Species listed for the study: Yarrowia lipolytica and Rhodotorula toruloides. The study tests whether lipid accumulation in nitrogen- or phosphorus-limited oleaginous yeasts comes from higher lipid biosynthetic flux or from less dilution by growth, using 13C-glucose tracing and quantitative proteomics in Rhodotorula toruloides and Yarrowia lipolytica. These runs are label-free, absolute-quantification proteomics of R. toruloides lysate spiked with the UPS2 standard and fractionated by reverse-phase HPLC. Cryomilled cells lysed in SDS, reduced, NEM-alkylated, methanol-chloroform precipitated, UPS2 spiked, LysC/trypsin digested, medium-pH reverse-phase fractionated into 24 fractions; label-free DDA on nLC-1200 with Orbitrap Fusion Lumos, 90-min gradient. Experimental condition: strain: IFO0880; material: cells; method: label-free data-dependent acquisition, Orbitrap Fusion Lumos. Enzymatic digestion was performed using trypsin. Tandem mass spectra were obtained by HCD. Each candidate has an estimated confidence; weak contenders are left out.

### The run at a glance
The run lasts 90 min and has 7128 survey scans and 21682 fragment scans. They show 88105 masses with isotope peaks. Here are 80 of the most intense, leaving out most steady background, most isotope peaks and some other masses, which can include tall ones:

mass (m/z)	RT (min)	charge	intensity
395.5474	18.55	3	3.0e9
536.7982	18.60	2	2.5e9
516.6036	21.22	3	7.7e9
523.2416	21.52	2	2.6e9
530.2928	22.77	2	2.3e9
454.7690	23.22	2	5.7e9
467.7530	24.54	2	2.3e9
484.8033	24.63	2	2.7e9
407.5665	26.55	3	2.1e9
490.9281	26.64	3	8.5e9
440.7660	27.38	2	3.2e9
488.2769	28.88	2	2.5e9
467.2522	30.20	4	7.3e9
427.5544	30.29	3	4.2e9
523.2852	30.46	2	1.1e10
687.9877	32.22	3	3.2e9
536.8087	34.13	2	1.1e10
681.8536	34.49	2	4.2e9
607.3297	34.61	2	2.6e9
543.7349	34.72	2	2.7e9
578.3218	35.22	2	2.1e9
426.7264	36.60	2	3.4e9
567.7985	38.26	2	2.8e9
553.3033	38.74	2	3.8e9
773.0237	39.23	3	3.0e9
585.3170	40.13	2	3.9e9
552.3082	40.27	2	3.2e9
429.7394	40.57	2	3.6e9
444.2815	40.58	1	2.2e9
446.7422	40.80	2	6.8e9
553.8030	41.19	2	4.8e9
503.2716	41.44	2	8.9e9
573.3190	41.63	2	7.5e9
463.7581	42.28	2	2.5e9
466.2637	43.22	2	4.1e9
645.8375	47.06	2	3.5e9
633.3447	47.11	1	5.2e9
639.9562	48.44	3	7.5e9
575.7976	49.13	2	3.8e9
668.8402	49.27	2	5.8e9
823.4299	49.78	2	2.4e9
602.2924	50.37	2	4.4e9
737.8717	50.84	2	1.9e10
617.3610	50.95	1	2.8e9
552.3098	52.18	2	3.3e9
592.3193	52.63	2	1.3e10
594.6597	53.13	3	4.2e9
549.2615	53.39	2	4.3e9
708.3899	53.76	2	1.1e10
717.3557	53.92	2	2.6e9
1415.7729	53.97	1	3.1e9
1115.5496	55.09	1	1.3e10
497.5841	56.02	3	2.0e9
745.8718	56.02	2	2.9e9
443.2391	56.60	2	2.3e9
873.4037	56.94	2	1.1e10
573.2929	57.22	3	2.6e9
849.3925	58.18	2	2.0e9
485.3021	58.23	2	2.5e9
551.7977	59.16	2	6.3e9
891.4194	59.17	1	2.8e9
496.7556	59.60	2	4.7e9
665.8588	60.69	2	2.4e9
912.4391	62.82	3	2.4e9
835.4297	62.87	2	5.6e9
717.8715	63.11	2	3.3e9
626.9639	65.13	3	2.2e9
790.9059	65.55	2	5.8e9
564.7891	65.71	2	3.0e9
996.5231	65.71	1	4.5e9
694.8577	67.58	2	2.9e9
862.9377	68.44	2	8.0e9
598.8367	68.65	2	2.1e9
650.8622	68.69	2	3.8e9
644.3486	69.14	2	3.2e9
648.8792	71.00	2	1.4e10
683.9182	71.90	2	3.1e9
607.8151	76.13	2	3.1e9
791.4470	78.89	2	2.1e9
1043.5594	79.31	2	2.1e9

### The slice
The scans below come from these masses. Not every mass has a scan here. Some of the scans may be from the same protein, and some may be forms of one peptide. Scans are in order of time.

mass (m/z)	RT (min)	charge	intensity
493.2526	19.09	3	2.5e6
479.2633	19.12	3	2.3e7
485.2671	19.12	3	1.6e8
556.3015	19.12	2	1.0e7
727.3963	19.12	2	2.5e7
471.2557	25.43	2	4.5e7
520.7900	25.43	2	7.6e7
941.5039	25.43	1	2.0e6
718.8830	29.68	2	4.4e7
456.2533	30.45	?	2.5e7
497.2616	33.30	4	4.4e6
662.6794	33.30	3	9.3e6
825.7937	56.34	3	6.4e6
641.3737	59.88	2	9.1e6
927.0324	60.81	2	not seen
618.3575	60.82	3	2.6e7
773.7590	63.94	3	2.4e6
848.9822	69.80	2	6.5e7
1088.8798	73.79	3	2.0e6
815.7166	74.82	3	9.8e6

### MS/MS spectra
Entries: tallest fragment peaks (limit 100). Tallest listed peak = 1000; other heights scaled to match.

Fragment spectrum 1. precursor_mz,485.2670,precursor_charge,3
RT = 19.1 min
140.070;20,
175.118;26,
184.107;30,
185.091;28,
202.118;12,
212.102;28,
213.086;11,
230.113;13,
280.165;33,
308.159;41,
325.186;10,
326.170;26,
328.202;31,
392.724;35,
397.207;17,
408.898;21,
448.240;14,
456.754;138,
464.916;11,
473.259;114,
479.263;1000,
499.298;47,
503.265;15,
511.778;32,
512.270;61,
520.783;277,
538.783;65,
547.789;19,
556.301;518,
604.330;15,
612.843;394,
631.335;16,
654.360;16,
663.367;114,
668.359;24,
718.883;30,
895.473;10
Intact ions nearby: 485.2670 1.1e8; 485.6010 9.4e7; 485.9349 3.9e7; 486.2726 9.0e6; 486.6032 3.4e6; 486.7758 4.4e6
Peaks accounted for:
- 175.118: y1
- 499.298: y4
- 328.202: y5^2
- 392.724: y6^2
- 456.754: y7^2
- 520.783: y8^2
- 556.301: y9^2
- 612.843: y10^2
- 408.898: y10^3
- 663.367: y11^2
- 230.113: b2
- 895.473: y7-17
- 448.240: y7-17^2
- 511.778: y8-18^2
- 512.270: y8-17^2
- 547.789: y9-17^2
- 604.330: y10-17^2
- 654.360: y11-18^2
- 212.102: b2-18
- 213.086: b2-17
- 325.186: b3-18
- 326.170: b3-17
- 397.207: b4-17
- 631.335: b11-18^2
- 202.118: a2
- 479.263: prec-18^3
Proposed peptides:
* QTLAQQERPVQR (99%)

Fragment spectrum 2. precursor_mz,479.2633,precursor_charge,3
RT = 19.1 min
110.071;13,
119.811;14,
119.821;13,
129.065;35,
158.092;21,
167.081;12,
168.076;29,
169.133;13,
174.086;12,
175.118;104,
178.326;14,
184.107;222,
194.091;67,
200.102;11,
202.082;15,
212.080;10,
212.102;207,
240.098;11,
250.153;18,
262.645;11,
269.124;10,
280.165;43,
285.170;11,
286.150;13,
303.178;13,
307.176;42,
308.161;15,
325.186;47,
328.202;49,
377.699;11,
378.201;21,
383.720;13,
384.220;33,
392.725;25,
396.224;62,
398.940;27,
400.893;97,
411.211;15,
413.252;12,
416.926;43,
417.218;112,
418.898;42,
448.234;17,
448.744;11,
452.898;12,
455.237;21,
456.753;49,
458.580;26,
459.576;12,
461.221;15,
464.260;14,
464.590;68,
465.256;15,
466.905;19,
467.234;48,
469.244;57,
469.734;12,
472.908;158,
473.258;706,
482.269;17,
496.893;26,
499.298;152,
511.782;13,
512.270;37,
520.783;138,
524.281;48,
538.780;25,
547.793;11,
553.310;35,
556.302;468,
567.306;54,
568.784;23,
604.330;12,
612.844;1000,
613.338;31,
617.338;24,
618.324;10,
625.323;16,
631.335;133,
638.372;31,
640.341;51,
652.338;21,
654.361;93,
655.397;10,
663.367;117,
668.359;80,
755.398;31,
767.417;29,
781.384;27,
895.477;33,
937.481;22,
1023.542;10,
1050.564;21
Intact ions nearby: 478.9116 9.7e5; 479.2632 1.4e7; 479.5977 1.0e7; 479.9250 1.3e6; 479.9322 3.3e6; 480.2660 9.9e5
Relative to scan 1, this peptide measures about 18.01 Da lighter. Shared peaks include that scan's y1, y4, y5^2, y6^2, y7^2, y8^2, y9^2 and y10^2. Shifted by that mass, divided by the ion's charge: that scan's b2 to 212.102, y11^2 to 654.361.
Peaks accounted for:
- 175.118: y1
- 303.178: y2
- 499.298: y4
- 250.153: y4^2
- 655.397: y5
- 328.202: y5^2
- 392.725: y6^2
- 456.753: y7^2
- 520.783: y8^2
- 556.302: y9^2
- 612.844: y10^2
- 654.361: y11^2
- 212.102: b2
- 325.186: b3
- 396.224: b4
- 524.281: b5
- 652.338: b6
- 781.384: b7
- 937.481: b8
- 469.244: b8^2
- 567.306: b10^2
- 631.335: b11^2
- 158.092: y1-17
- 286.150: y2-17
- 482.269: y4-17
- 638.372: y5-17
- 767.417: y6-17
- 383.720: y6-18^2
- 895.477: y7-17
- 448.234: y7-17^2
- 1023.542: y8-17
- 511.782: y8-18^2
- 512.270: y8-17^2
- 547.793: y9-17^2
- 604.330: y10-17^2
- 194.091: b2-18
- 307.176: b3-18
- 308.161: b3-17
- 184.107: a2
- 473.258: prec-18^3
- 200.102: int AQ
Proposed peptides:
* QT(-h2o)LAQQERPVQR (90%)

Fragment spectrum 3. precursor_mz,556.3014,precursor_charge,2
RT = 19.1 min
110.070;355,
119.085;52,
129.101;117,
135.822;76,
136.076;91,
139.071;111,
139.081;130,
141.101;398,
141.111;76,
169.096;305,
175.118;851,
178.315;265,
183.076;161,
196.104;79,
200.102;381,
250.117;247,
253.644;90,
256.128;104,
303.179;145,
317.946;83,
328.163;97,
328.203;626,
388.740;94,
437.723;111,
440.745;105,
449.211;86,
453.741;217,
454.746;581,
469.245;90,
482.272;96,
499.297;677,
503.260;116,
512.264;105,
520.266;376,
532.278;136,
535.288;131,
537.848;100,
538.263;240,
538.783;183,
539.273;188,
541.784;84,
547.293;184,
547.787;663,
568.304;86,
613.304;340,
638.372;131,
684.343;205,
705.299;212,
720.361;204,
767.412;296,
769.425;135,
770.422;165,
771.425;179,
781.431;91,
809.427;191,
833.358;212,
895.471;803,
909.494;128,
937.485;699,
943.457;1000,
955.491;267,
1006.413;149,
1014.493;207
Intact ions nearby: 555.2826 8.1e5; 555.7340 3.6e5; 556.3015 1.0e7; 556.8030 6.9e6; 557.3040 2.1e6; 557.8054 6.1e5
Compared with scan 1, this peptide measures about 342.19 Da lighter. The two peak together, so the shorter may have broken off the longer in the ion source. Recurring here: that scan's y1, y4 and y5^2.
Peaks accounted for:
- 175.118: y1
- 303.179: y2
- 499.297: y4
- 328.203: y5^2
- 200.102: b2
- 328.163: b3
- 613.304: b5
- 809.427: b7
- 937.485: b8
- 469.245: b8^2
- 482.272: y4-17
- 638.372: y5-17
- 767.412: y6-17
- 895.471: y7-17
- 512.264: y8-17^2
- 183.076: b2-17
- 781.431: a7
- 909.494: a8
- 547.293: prec-18^2
- 547.787: prec-17^2
Proposed peptides:
* AQQERPVQR (99%)

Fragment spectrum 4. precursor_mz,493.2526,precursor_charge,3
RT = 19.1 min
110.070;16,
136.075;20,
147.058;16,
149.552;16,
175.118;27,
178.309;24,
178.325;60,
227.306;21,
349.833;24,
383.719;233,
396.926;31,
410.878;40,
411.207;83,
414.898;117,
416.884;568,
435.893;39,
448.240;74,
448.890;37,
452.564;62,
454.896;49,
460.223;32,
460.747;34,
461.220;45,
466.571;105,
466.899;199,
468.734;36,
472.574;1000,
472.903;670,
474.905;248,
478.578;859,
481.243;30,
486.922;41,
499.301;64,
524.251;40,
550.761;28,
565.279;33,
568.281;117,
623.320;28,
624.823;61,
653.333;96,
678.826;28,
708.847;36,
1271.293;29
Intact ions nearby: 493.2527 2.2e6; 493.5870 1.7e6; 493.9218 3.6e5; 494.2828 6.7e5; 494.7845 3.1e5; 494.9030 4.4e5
Peaks accounted for:
- 175.118: y1
- 499.301: y4
- 468.734: y7^2
- 568.281: y9^2
- 624.823: y10^2
- 416.884: y10^3
- 460.223: y7-17^2
- 524.251: y8-17^2
- 653.333: b6-17
Proposed peptides:
* QTLAQQERPVQR + an aluminium ion in place of three protons (+23.958 Da) (site open) (40%)
* another sequence or form (60%)

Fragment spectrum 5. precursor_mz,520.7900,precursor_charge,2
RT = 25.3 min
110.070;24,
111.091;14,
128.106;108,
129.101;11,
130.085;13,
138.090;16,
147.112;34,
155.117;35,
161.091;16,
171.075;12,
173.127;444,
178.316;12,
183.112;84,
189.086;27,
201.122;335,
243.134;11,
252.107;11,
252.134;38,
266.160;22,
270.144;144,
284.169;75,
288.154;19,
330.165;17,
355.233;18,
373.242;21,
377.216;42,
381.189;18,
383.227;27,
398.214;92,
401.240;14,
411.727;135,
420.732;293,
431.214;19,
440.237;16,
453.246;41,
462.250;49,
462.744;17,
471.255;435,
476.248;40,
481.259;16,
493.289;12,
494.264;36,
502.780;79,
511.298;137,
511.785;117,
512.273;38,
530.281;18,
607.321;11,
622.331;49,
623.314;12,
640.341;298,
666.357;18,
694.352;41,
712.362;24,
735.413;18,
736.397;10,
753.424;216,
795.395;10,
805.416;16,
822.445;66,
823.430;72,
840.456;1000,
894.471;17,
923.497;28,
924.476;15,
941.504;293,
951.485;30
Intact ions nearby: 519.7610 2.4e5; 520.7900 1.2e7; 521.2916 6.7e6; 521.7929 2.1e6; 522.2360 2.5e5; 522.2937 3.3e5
Peaks accounted for:
- 147.112: y1
- 284.169: y2
- 398.214: y3
- 511.298: y4
- 640.341: y5
- 753.424: y6
- 377.216: y6^2
- 840.456: y7
- 420.732: y7^2
- 941.504: y8
- 471.255: y8^2
- 201.122: b2
- 288.154: b3
- 401.240: b4
- 530.281: b5
- 894.471: b8
- 129.101: y1-18
- 130.085: y1-17
- 266.160: y2-18
- 381.189: y3-17
- 493.289: y4-18
- 622.331: y5-18
- 623.314: y5-17
- 735.413: y6-18
- 736.397: y6-17
- 822.445: y7-18
- 823.430: y7-17
- 411.727: y7-18^2
- 923.497: y8-18
- 924.476: y8-17
- 462.250: y8-18^2
- 462.744: y8-17^2
- 183.112: b2-18
- 270.144: b3-18
- 383.227: b4-18
- 173.127: a2
- 373.242: a4
- 511.785: prec-18^2
- 512.273: prec-17^2
- 161.091: int TS-28
- 171.075: int TS-18
- 189.086: int TS
- 243.134: int LE
- 252.107: int NH
- 330.165: int SLE
- 431.214: int TSLE
- 110.070: imm(H)
Proposed peptides:
* VTSLEINHK (99%)

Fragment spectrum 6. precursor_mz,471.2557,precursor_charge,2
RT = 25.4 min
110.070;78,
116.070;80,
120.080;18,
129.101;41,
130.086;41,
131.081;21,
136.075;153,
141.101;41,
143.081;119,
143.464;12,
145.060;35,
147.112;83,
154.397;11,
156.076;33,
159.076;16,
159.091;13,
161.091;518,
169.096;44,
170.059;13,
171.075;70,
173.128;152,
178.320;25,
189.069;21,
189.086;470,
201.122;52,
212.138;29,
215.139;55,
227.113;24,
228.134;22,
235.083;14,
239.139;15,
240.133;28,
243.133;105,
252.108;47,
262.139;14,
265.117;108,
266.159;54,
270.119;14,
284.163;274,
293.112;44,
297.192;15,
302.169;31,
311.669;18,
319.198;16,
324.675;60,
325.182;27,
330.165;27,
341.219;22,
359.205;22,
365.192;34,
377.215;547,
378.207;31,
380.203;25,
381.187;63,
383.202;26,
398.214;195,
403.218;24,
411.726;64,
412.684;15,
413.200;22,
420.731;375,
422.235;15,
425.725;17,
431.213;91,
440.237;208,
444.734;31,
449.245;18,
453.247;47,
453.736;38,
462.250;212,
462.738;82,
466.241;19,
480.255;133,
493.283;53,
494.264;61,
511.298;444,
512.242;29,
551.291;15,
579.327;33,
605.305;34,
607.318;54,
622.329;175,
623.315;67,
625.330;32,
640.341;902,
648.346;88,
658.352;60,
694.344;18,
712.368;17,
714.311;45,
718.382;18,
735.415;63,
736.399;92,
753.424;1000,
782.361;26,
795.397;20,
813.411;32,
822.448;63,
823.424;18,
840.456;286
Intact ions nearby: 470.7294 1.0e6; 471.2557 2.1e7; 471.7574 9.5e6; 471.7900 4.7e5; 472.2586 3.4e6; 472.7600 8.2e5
Relative to scan 5, the neutral mass is about 99.07 Da lighter. The two peak together, so the shorter may have broken off the longer in the ion source. Shared peaks include scan 5's y1, y3, y4, y5, y6, y6^2, y7 and y7^2. Shifted by that mass: scan 5's b3 to 189.086 (b2 here), b4 to 302.169 (b3 here), b5 to 431.213 (b4 here), b8 to 795.397 (b7 here).
Peaks accounted for:
- 147.112: y1
- 398.214: y3
- 511.298: y4
- 640.341: y5
- 753.424: y6
- 377.215: y6^2
- 840.456: y7
- 420.731: y7^2
- 189.086: b2
- 302.169: b3
- 431.213: b4
- 795.397: b7
- 129.101: y1-18
- 130.086: y1-17
- 266.159: y2-18
- 380.203: y3-18
- 381.187: y3-17
- 622.329: y5-18
- 623.315: y5-17
- 311.669: y5-18^2
- 735.415: y6-18
- 736.399: y6-17
- 822.448: y7-18
- 823.424: y7-17
- 411.726: y7-18^2
- 171.075: b2-18
- 284.163: b3-18
- 413.200: b4-18
- 161.091: a2
- 403.218: a4
- 462.250: prec-18^2
- 462.738: prec-17^2
- 173.128: int SL-28
- 201.122: int SL
- 215.139: int LE-28
- 228.134: int IN
- 243.133: int LE
- 252.108: int NH
- 330.165: int SLE
- 365.192: int INH
- 110.070: imm(H)
Proposed peptides:
* TSLEINHK (99%)

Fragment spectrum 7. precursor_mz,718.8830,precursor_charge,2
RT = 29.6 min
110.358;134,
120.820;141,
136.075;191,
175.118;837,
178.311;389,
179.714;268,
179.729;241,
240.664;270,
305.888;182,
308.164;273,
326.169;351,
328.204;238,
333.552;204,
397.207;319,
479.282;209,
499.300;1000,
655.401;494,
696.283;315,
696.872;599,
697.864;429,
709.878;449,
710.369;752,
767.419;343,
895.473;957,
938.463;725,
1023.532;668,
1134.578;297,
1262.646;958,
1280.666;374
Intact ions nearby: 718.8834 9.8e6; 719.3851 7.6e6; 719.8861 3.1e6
Against scan 2, the neutral mass is about 0.98 Da heavier. The peaks in common include scan 2's y1, y4 and y5. Shifted by that mass: that scan's b3 to 326.169, b4 to 397.207, b8 to 938.463.
Peaks accounted for:
- 175.118: y1
- 499.300: y4
- 655.401: y5
- 326.169: b3
- 397.207: b4
- 938.463: b8
- 1134.578: b10
- 1262.646: b11
- 767.419: y6-17
- 895.473: y7-17
- 1023.532: y8-17
- 308.164: b3-18
- 709.878: prec-18^2
- 710.369: prec-17^2
Proposed peptides:
* (pyro)-QTLAQQERPVQR (99%)

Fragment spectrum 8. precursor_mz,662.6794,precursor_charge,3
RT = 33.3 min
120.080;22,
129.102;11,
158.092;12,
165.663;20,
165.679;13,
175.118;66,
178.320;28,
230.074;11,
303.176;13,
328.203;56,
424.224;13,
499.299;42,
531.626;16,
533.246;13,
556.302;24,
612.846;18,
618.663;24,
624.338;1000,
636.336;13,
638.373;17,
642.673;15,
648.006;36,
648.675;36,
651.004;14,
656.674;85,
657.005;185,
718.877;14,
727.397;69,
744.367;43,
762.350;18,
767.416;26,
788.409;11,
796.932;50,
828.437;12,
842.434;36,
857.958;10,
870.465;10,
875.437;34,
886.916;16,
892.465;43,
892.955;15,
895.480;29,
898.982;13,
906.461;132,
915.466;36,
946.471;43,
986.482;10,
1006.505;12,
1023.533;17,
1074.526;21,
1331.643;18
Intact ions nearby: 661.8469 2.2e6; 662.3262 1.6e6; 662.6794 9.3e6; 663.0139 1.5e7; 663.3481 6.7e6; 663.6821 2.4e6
Compared with scan 1, the neutral mass is about 532.24 Da heavier. The peaks in common include scan 1's y1, y4, y5^2, y9^2 and y10^2. Moved by the same mass: that scan's b2 to 762.350 (b7 here).
Peaks accounted for:
- 175.118: y1
- 303.176: y2
- 499.299: y4
- 328.203: y5^2
- 556.302: y9^2
- 612.846: y10^2
- 727.397: y12^2
- 624.338: y16^3
- 230.074: b3
- 533.246: b5
- 762.350: b7
- 875.437: b8
- 946.471: b9
- 1074.526: b10
- 1331.643: b12
- 744.367: b13^2
- 842.434: b15^2
- 906.461: b16^2
- 158.092: y1-17
- 638.373: y5-17
- 767.416: y6-17
- 895.480: y7-17
- 1023.533: y8-17
- 718.877: y12-17^2
- 796.932: y13-17^2
- 870.465: y14-17^2
- 898.982: y15-17^2
- 656.674: prec-18^3
- 657.005: prec-17^3
- 120.080: imm(F)
Proposed peptides:
* DGGFRQTLAQQERPVQR (99%)

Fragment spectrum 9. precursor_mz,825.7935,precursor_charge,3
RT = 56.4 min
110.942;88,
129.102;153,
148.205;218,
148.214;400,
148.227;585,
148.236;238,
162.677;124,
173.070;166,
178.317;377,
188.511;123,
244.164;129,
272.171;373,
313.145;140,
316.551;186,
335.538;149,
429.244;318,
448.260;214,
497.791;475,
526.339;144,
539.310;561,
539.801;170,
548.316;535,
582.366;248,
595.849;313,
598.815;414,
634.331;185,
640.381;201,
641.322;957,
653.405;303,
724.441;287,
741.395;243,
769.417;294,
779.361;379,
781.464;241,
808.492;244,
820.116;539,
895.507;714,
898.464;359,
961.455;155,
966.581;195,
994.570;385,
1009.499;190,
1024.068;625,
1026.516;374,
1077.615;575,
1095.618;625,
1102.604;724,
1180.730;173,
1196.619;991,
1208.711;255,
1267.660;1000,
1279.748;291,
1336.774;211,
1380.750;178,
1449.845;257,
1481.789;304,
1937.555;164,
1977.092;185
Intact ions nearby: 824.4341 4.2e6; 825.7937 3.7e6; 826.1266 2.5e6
Peaks accounted for:
- 244.164: y2
- 429.244: y4
- 641.322: y6
- 769.417: y7
- 898.464: y8
- 1026.516: y9
- 1196.619: y11
- 598.815: y11^2
- 1267.660: y12
- 634.331: y12^2
- 1380.750: y13
- 1481.789: y14
- 741.395: y14^2
- 582.366: b5
- 653.405: b6
- 724.441: b7
- 781.464: b8
- 895.507: b9
- 448.260: b9^2
- 994.570: b10
- 497.791: b10^2
- 1095.618: b11
- 548.316: b11^2
- 1208.711: b12
- 1279.748: b13
- 640.381: b13^2
- 1336.774: b14
- 1449.845: b15
- 1024.068: b20^2
- 129.102: y1-18
- 1009.499: y9-17
- 1077.615: b11-18
- 539.310: b11-18^2
- 539.801: b11-17^2
- 595.849: b12-18^2
- 966.581: a10
- 820.116: prec-17^3
Proposed peptides:
* RQALLAAGNVTIAGLQEKPDQGPK (99%)

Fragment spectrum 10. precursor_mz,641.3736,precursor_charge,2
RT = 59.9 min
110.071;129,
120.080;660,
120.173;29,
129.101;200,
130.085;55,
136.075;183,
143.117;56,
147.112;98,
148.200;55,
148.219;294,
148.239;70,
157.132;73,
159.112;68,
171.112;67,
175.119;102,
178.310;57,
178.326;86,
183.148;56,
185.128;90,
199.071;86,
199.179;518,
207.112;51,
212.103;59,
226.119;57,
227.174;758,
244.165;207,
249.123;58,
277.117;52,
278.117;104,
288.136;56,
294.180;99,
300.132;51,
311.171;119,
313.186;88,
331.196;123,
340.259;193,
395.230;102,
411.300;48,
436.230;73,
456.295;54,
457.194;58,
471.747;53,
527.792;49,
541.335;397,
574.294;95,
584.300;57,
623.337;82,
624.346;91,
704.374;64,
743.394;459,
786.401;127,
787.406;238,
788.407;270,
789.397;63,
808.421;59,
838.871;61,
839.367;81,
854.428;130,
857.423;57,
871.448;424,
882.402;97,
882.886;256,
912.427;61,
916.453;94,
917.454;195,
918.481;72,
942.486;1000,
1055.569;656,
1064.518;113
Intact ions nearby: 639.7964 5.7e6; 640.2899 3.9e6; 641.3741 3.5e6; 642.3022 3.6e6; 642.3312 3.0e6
Peaks accounted for:
- 147.112: y1
- 244.165: y2
- 331.196: y3
- 541.335: y5
- 743.394: y7
- 871.448: y8
- 436.230: y8^2
- 942.486: y9
- 471.747: y9^2
- 1055.569: y10
- 227.174: b2
- 340.259: b3
- 411.300: b4
- 129.101: y1-18
- 130.085: y1-17
- 313.186: y3-18
- 854.428: y8-17
- 199.179: a2
- 157.132: int IA-28
- 185.128: int IA
- 395.230: int PLSP
Proposed peptides:
* LLIAQSDPLSPK (99%)

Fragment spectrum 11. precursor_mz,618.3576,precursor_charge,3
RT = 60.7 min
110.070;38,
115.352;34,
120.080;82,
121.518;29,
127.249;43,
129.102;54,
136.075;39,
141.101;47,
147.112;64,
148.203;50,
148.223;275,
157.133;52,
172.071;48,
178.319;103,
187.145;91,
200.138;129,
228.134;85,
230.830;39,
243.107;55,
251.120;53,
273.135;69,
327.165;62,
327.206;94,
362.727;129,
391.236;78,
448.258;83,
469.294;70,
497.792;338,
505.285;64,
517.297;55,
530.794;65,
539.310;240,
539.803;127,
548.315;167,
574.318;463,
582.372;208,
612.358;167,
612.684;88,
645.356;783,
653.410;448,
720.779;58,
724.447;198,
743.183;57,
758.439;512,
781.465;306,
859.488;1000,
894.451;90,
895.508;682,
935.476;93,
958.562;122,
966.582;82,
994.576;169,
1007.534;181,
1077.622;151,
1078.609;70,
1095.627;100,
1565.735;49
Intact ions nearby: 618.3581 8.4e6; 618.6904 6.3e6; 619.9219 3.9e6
Compared with scan 9, this peptide measures about 622.31 Da lighter. The peaks in common include that scan's b7, b8, b9, b9^2, b10, b10^2, b11 and b11^2. Shifted by that mass: that scan's y7 to 147.112 (y1 here), y11 to 574.318 (y5 here), y12 to 645.356 (y6 here), y13 to 758.439 (y7 here), y14 to 859.488 (y8 here).
Peaks accounted for:
- 147.112: y1
- 517.297: y4
- 574.318: y5
- 645.356: y6
- 758.439: y7
- 859.488: y8
- 958.562: y9
- 582.372: b5
- 653.410: b6
- 327.206: b6^2
- 724.447: b7
- 362.727: b7^2
- 781.465: b8
- 391.236: b8^2
- 895.508: b9
- 448.258: b9^2
- 994.576: b10
- 497.792: b10^2
- 1095.627: b11
- 548.315: b11^2
- 129.102: y1-18
- 1077.622: b11-18
- 1078.609: b11-17
- 539.310: b11-18^2
- 539.803: b11-17^2
- 966.582: a10
- 612.358: prec-18^3
- 612.684: prec-17^3
- 172.071: int GN
- 243.107: int AGN
Proposed peptides:
* RQALLAAGNVTIAGLQEK (99%)

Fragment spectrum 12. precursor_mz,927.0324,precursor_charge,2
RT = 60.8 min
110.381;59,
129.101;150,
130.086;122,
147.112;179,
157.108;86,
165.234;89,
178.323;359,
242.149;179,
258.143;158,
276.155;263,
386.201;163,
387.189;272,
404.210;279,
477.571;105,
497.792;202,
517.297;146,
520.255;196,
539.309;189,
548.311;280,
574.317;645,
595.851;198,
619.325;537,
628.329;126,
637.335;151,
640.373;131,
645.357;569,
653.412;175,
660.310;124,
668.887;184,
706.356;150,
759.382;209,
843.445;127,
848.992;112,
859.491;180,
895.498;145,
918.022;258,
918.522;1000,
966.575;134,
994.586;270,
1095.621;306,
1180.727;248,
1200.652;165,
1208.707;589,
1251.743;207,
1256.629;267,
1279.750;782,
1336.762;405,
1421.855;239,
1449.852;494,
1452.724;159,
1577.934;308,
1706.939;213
The same neutral mass as scan 11, at another charge and at about the same time. The peaks in common include that scan's b10^2, b11, b11^2, y1, y4, y5, y6 and y8.
Peaks accounted for:
- 147.112: y1
- 276.155: y2
- 404.210: y3
- 517.297: y4
- 574.317: y5
- 645.357: y6
- 859.491: y8
- 1200.652: y12
- 848.992: y17^2
- 653.412: b6
- 895.498: b9
- 994.586: b10
- 497.792: b10^2
- 1095.621: b11
- 548.311: b11^2
- 1208.707: b12
- 1279.750: b13
- 640.373: b13^2
- 1336.762: b14
- 668.887: b14^2
- 1449.852: b15
- 1577.934: b16
- 1706.939: b17
- 129.101: y1-18
- 130.086: y1-17
- 258.143: y2-18
- 386.201: y3-18
- 387.189: y3-17
- 628.329: y6-17
- 539.309: b11-18^2
- 595.851: b12-18^2
- 966.575: a10
- 1251.743: a13
- 1421.855: a15
- 918.022: prec-18^2
- 918.522: prec-17^2
- 242.149: int LQ
Proposed peptides:
* RQALLAAGNVTIAGLQEK (99%)

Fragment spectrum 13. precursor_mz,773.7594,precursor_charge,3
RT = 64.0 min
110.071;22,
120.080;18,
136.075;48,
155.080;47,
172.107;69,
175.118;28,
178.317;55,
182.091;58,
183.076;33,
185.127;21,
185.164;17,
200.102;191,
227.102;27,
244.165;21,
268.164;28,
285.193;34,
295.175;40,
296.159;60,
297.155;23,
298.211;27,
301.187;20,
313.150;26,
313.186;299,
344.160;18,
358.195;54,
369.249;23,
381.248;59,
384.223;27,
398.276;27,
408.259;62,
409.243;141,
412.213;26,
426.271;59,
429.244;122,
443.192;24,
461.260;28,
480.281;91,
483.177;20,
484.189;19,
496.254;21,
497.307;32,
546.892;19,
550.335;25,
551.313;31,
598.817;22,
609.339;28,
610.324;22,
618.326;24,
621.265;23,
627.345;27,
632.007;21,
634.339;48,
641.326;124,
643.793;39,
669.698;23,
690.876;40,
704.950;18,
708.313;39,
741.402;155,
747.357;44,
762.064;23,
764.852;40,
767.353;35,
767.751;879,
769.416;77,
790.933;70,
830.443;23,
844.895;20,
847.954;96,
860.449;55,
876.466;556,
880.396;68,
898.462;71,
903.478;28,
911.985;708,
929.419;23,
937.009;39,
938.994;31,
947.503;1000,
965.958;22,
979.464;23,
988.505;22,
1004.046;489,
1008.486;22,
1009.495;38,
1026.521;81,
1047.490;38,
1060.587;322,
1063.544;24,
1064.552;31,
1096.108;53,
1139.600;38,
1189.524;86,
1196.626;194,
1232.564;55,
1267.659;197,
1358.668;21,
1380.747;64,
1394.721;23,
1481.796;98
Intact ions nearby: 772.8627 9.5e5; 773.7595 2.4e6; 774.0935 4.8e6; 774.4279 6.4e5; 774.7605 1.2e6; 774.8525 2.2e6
Compared with scan 9, this peptide measures about 156.10 Da lighter. The peaks in common include that scan's y9, y11, y11^2, y12, y12^2, y13, y14 and y14^2. Shifted by that mass: that scan's b5 to 426.271 (b4 here), b6 to 497.307 (b5 here).
Peaks accounted for:
- 244.165: y2
- 301.187: y3
- 429.244: y4
- 641.326: y6
- 769.416: y7
- 898.462: y8
- 1026.521: y9
- 1139.600: y10
- 1196.626: y11
- 598.817: y11^2
- 1267.659: y12
- 634.339: y12^2
- 1380.747: y13
- 690.876: y13^2
- 1481.796: y14
- 741.402: y14^2
- 790.933: y15^2
- 847.954: y16^2
- 876.466: y17^2
- 911.985: y18^2
- 947.503: y19^2
- 1004.046: y20^2
- 669.698: y20^3
- 1060.587: y21^2
- 1096.108: y22^2
- 200.102: b2
- 313.186: b3
- 426.271: b4
- 497.307: b5
- 1009.495: y9-17
- 903.478: y18-17^2
- 938.994: y19-17^2
- 182.091: b2-18
- 183.076: b2-17
- 295.175: b3-18
- 296.159: b3-17
- 408.259: b4-18
- 409.243: b4-17
- 480.281: b5-17
- 550.335: b6-18
- 551.313: b6-17
- 937.009: b19-18^2
- 172.107: a2
- 285.193: a3
- 398.276: a4
- 767.751: prec-18^3
- 155.080: int GP
- 185.127: int AL
- 298.211: int ALL
- 369.249: int ALLA
Proposed peptides:
* QALLAAGNVTIAGLQEKPDQGPK (99%)

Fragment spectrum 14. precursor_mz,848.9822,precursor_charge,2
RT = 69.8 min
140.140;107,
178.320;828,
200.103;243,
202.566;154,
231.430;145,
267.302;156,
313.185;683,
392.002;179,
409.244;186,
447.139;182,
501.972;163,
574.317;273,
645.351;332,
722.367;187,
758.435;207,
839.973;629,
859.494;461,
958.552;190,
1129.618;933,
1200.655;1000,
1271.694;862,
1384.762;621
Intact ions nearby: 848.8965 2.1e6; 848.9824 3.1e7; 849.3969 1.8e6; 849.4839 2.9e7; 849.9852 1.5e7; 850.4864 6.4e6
Relative to scan 12, the neutral mass is about 156.10 Da lighter. The peaks in common include scan 12's y5, y6, y8 and y12.
Peaks accounted for:
- 574.317: y5
- 645.351: y6
- 758.435: y7
- 859.494: y8
- 958.552: y9
- 1129.618: y11
- 1200.655: y12
- 1271.694: y13
- 1384.762: y14
- 200.103: b2
- 313.185: b3
- 409.244: b4-17
- 839.973: prec-18^2
Proposed peptides:
* QALLAAGNVTIAGLQEK (99%)

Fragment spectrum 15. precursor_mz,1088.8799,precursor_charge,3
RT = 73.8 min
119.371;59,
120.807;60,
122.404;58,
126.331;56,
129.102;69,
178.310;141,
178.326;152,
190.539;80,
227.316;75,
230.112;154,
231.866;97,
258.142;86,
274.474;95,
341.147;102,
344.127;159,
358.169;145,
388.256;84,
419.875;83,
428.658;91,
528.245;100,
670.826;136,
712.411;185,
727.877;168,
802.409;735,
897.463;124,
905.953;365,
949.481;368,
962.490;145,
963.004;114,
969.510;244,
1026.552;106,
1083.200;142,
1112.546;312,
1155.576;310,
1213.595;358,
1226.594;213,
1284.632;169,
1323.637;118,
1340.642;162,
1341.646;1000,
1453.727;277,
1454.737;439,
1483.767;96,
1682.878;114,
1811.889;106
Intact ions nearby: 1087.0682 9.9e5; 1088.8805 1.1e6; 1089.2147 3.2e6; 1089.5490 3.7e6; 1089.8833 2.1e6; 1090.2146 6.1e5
Peaks accounted for:
- 388.256: y3
- 802.409: y7
- 949.481: y8
- 1112.546: y9
- 1213.595: y10
- 1284.632: y11
- 1341.646: y12
- 1454.737: y13
- 727.877: y13^2
- 1811.889: y16
- 963.004: y17^2
- 712.411: b6
- 969.510: b8
- 1026.552: b9
- 1155.576: b10
- 1226.594: b11
- 1340.642: b13
- 670.826: b13^2
- 1453.727: b14
- 1682.878: b16
- 905.953: b17^2
- 962.490: b18^2
- 129.102: y1-18
- 258.142: y2-17
- 897.463: y16-18^2
- 1323.637: b13-17
- 1083.200: prec-17^3
- 230.112: int QT
- 344.127: int PMD
- 528.245: int PMDAI
Proposed peptides:
* IRQTNVQEGEAGGITQQIGATYFPMDAIQK (99%)

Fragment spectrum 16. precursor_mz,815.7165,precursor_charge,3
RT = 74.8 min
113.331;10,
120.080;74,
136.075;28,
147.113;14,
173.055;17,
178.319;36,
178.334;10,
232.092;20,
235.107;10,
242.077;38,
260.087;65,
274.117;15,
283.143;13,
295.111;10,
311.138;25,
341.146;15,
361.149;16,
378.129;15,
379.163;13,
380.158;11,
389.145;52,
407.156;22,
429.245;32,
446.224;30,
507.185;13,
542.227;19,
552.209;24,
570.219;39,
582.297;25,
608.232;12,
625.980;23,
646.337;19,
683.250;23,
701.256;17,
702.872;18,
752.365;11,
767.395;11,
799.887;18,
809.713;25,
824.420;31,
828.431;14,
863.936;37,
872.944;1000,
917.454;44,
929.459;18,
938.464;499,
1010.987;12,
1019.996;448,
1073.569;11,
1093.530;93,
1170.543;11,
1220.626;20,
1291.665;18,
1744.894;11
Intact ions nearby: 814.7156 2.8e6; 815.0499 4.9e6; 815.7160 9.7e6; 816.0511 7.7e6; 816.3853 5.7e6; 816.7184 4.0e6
Peaks accounted for:
- 147.113: y1
- 917.454: y9
- 1220.626: y11
- 1291.665: y12
- 646.337: y12^2
- 702.872: y13^2
- 767.395: y14^2
- 824.420: y15^2
- 1744.894: y16
- 872.944: y16^2
- 938.464: y17^2
- 1019.996: y18^2
- 1093.530: y19^2
- 173.055: b2
- 260.087: b3
- 407.156: b4
- 570.219: b5
- 701.256: b6
- 863.936: y16-18^2
- 929.459: y17-18^2
- 1010.987: y18-18^2
- 242.077: b3-18
- 389.145: b4-18
- 552.209: b5-18
- 683.250: b6-18
- 232.092: a3
- 379.163: a4
- 542.227: a5
- 809.713: prec-18^3
- 235.107: int SF
- 283.143: int FY-28
- 295.111: int YM
- 311.138: int FY
- 341.146: int PNE
- 120.080: imm(F)
- 136.075: imm(Y)
Proposed peptides:
* DGSFYMPNELAFRPPSSSSLDK (99%)

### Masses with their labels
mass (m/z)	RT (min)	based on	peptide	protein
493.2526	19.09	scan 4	QTLAQQERPVQR plus an aluminium ion in place of three protons (+23.958 Da), site not determined (only a guess)	Eukaryotic translation initiation factor 5B (A0A0K3CIQ8), if the peptide is right
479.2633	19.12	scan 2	QT(-h2o)LAQQERPVQR	Eukaryotic translation initiation factor 5B (A0A0K3CIQ8)
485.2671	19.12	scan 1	QTLAQQERPVQR	Eukaryotic translation initiation factor 5B (A0A0K3CIQ8)
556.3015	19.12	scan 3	AQQERPVQR	Eukaryotic translation initiation factor 5B (A0A0K3CIQ8)
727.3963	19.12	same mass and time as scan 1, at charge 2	QTLAQQERPVQR	Eukaryotic translation initiation factor 5B (A0A0K3CIQ8)
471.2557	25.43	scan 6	TSLEINHK	Eukaryotic translation initiation factor 5B (A0A0K3CIQ8)
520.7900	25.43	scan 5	VTSLEINHK	Eukaryotic translation initiation factor 5B (A0A0K3CIQ8)
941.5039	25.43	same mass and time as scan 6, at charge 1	TSLEINHK	Eukaryotic translation initiation factor 5B (A0A0K3CIQ8)
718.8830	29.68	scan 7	(pyro)-QTLAQQERPVQR	Eukaryotic translation initiation factor 5B (A0A0K3CIQ8)
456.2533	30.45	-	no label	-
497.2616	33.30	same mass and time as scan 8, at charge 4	DGGFRQTLAQQERPVQR	Eukaryotic translation initiation factor 5B (A0A0K3CIQ8)
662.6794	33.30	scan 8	DGGFRQTLAQQERPVQR	Eukaryotic translation initiation factor 5B (A0A0K3CIQ8)
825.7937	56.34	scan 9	RQALLAAGNVTIAGLQEKPDQGPK	Eukaryotic translation initiation factor 5B (A0A0K3CIQ8)
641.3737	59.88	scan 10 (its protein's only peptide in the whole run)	LLIAQSDPLSPK	Uncharacterized protein (A0A0K3CH04) (rests on one peptide)
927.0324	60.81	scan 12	RQALLAAGNVTIAGLQEK	Eukaryotic translation initiation factor 5B (A0A0K3CIQ8)
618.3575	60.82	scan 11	RQALLAAGNVTIAGLQEK	Eukaryotic translation initiation factor 5B (A0A0K3CIQ8)
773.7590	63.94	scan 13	QALLAAGNVTIAGLQEKPDQGPK	Eukaryotic translation initiation factor 5B (A0A0K3CIQ8)
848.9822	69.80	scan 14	QALLAAGNVTIAGLQEK	Eukaryotic translation initiation factor 5B (A0A0K3CIQ8)
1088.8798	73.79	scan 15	IRQTNVQEGEAGGITQQIGATYFPMDAIQK	Eukaryotic translation initiation factor 5B (A0A0K3CIQ8)
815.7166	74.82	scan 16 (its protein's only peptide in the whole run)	DGSFYMPNELAFRPPSSSSLDK	Rhomboid-type serine protease (A0A0K3CHS6) (rests on one peptide)

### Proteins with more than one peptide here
- Scans 1, 2, 3, 5, 6, 7, 8, 9, 11, 12, 13, 14 and 15: 10 peptides of Eukaryotic translation initiation factor 5B (FGENESH: predicted gene_5.522, A0A0K3CIQ8). These scans cover residues 421-444, 648-677, 766-782 and 1142-1150 of its 1227 residues. Scan 4 may belong here too.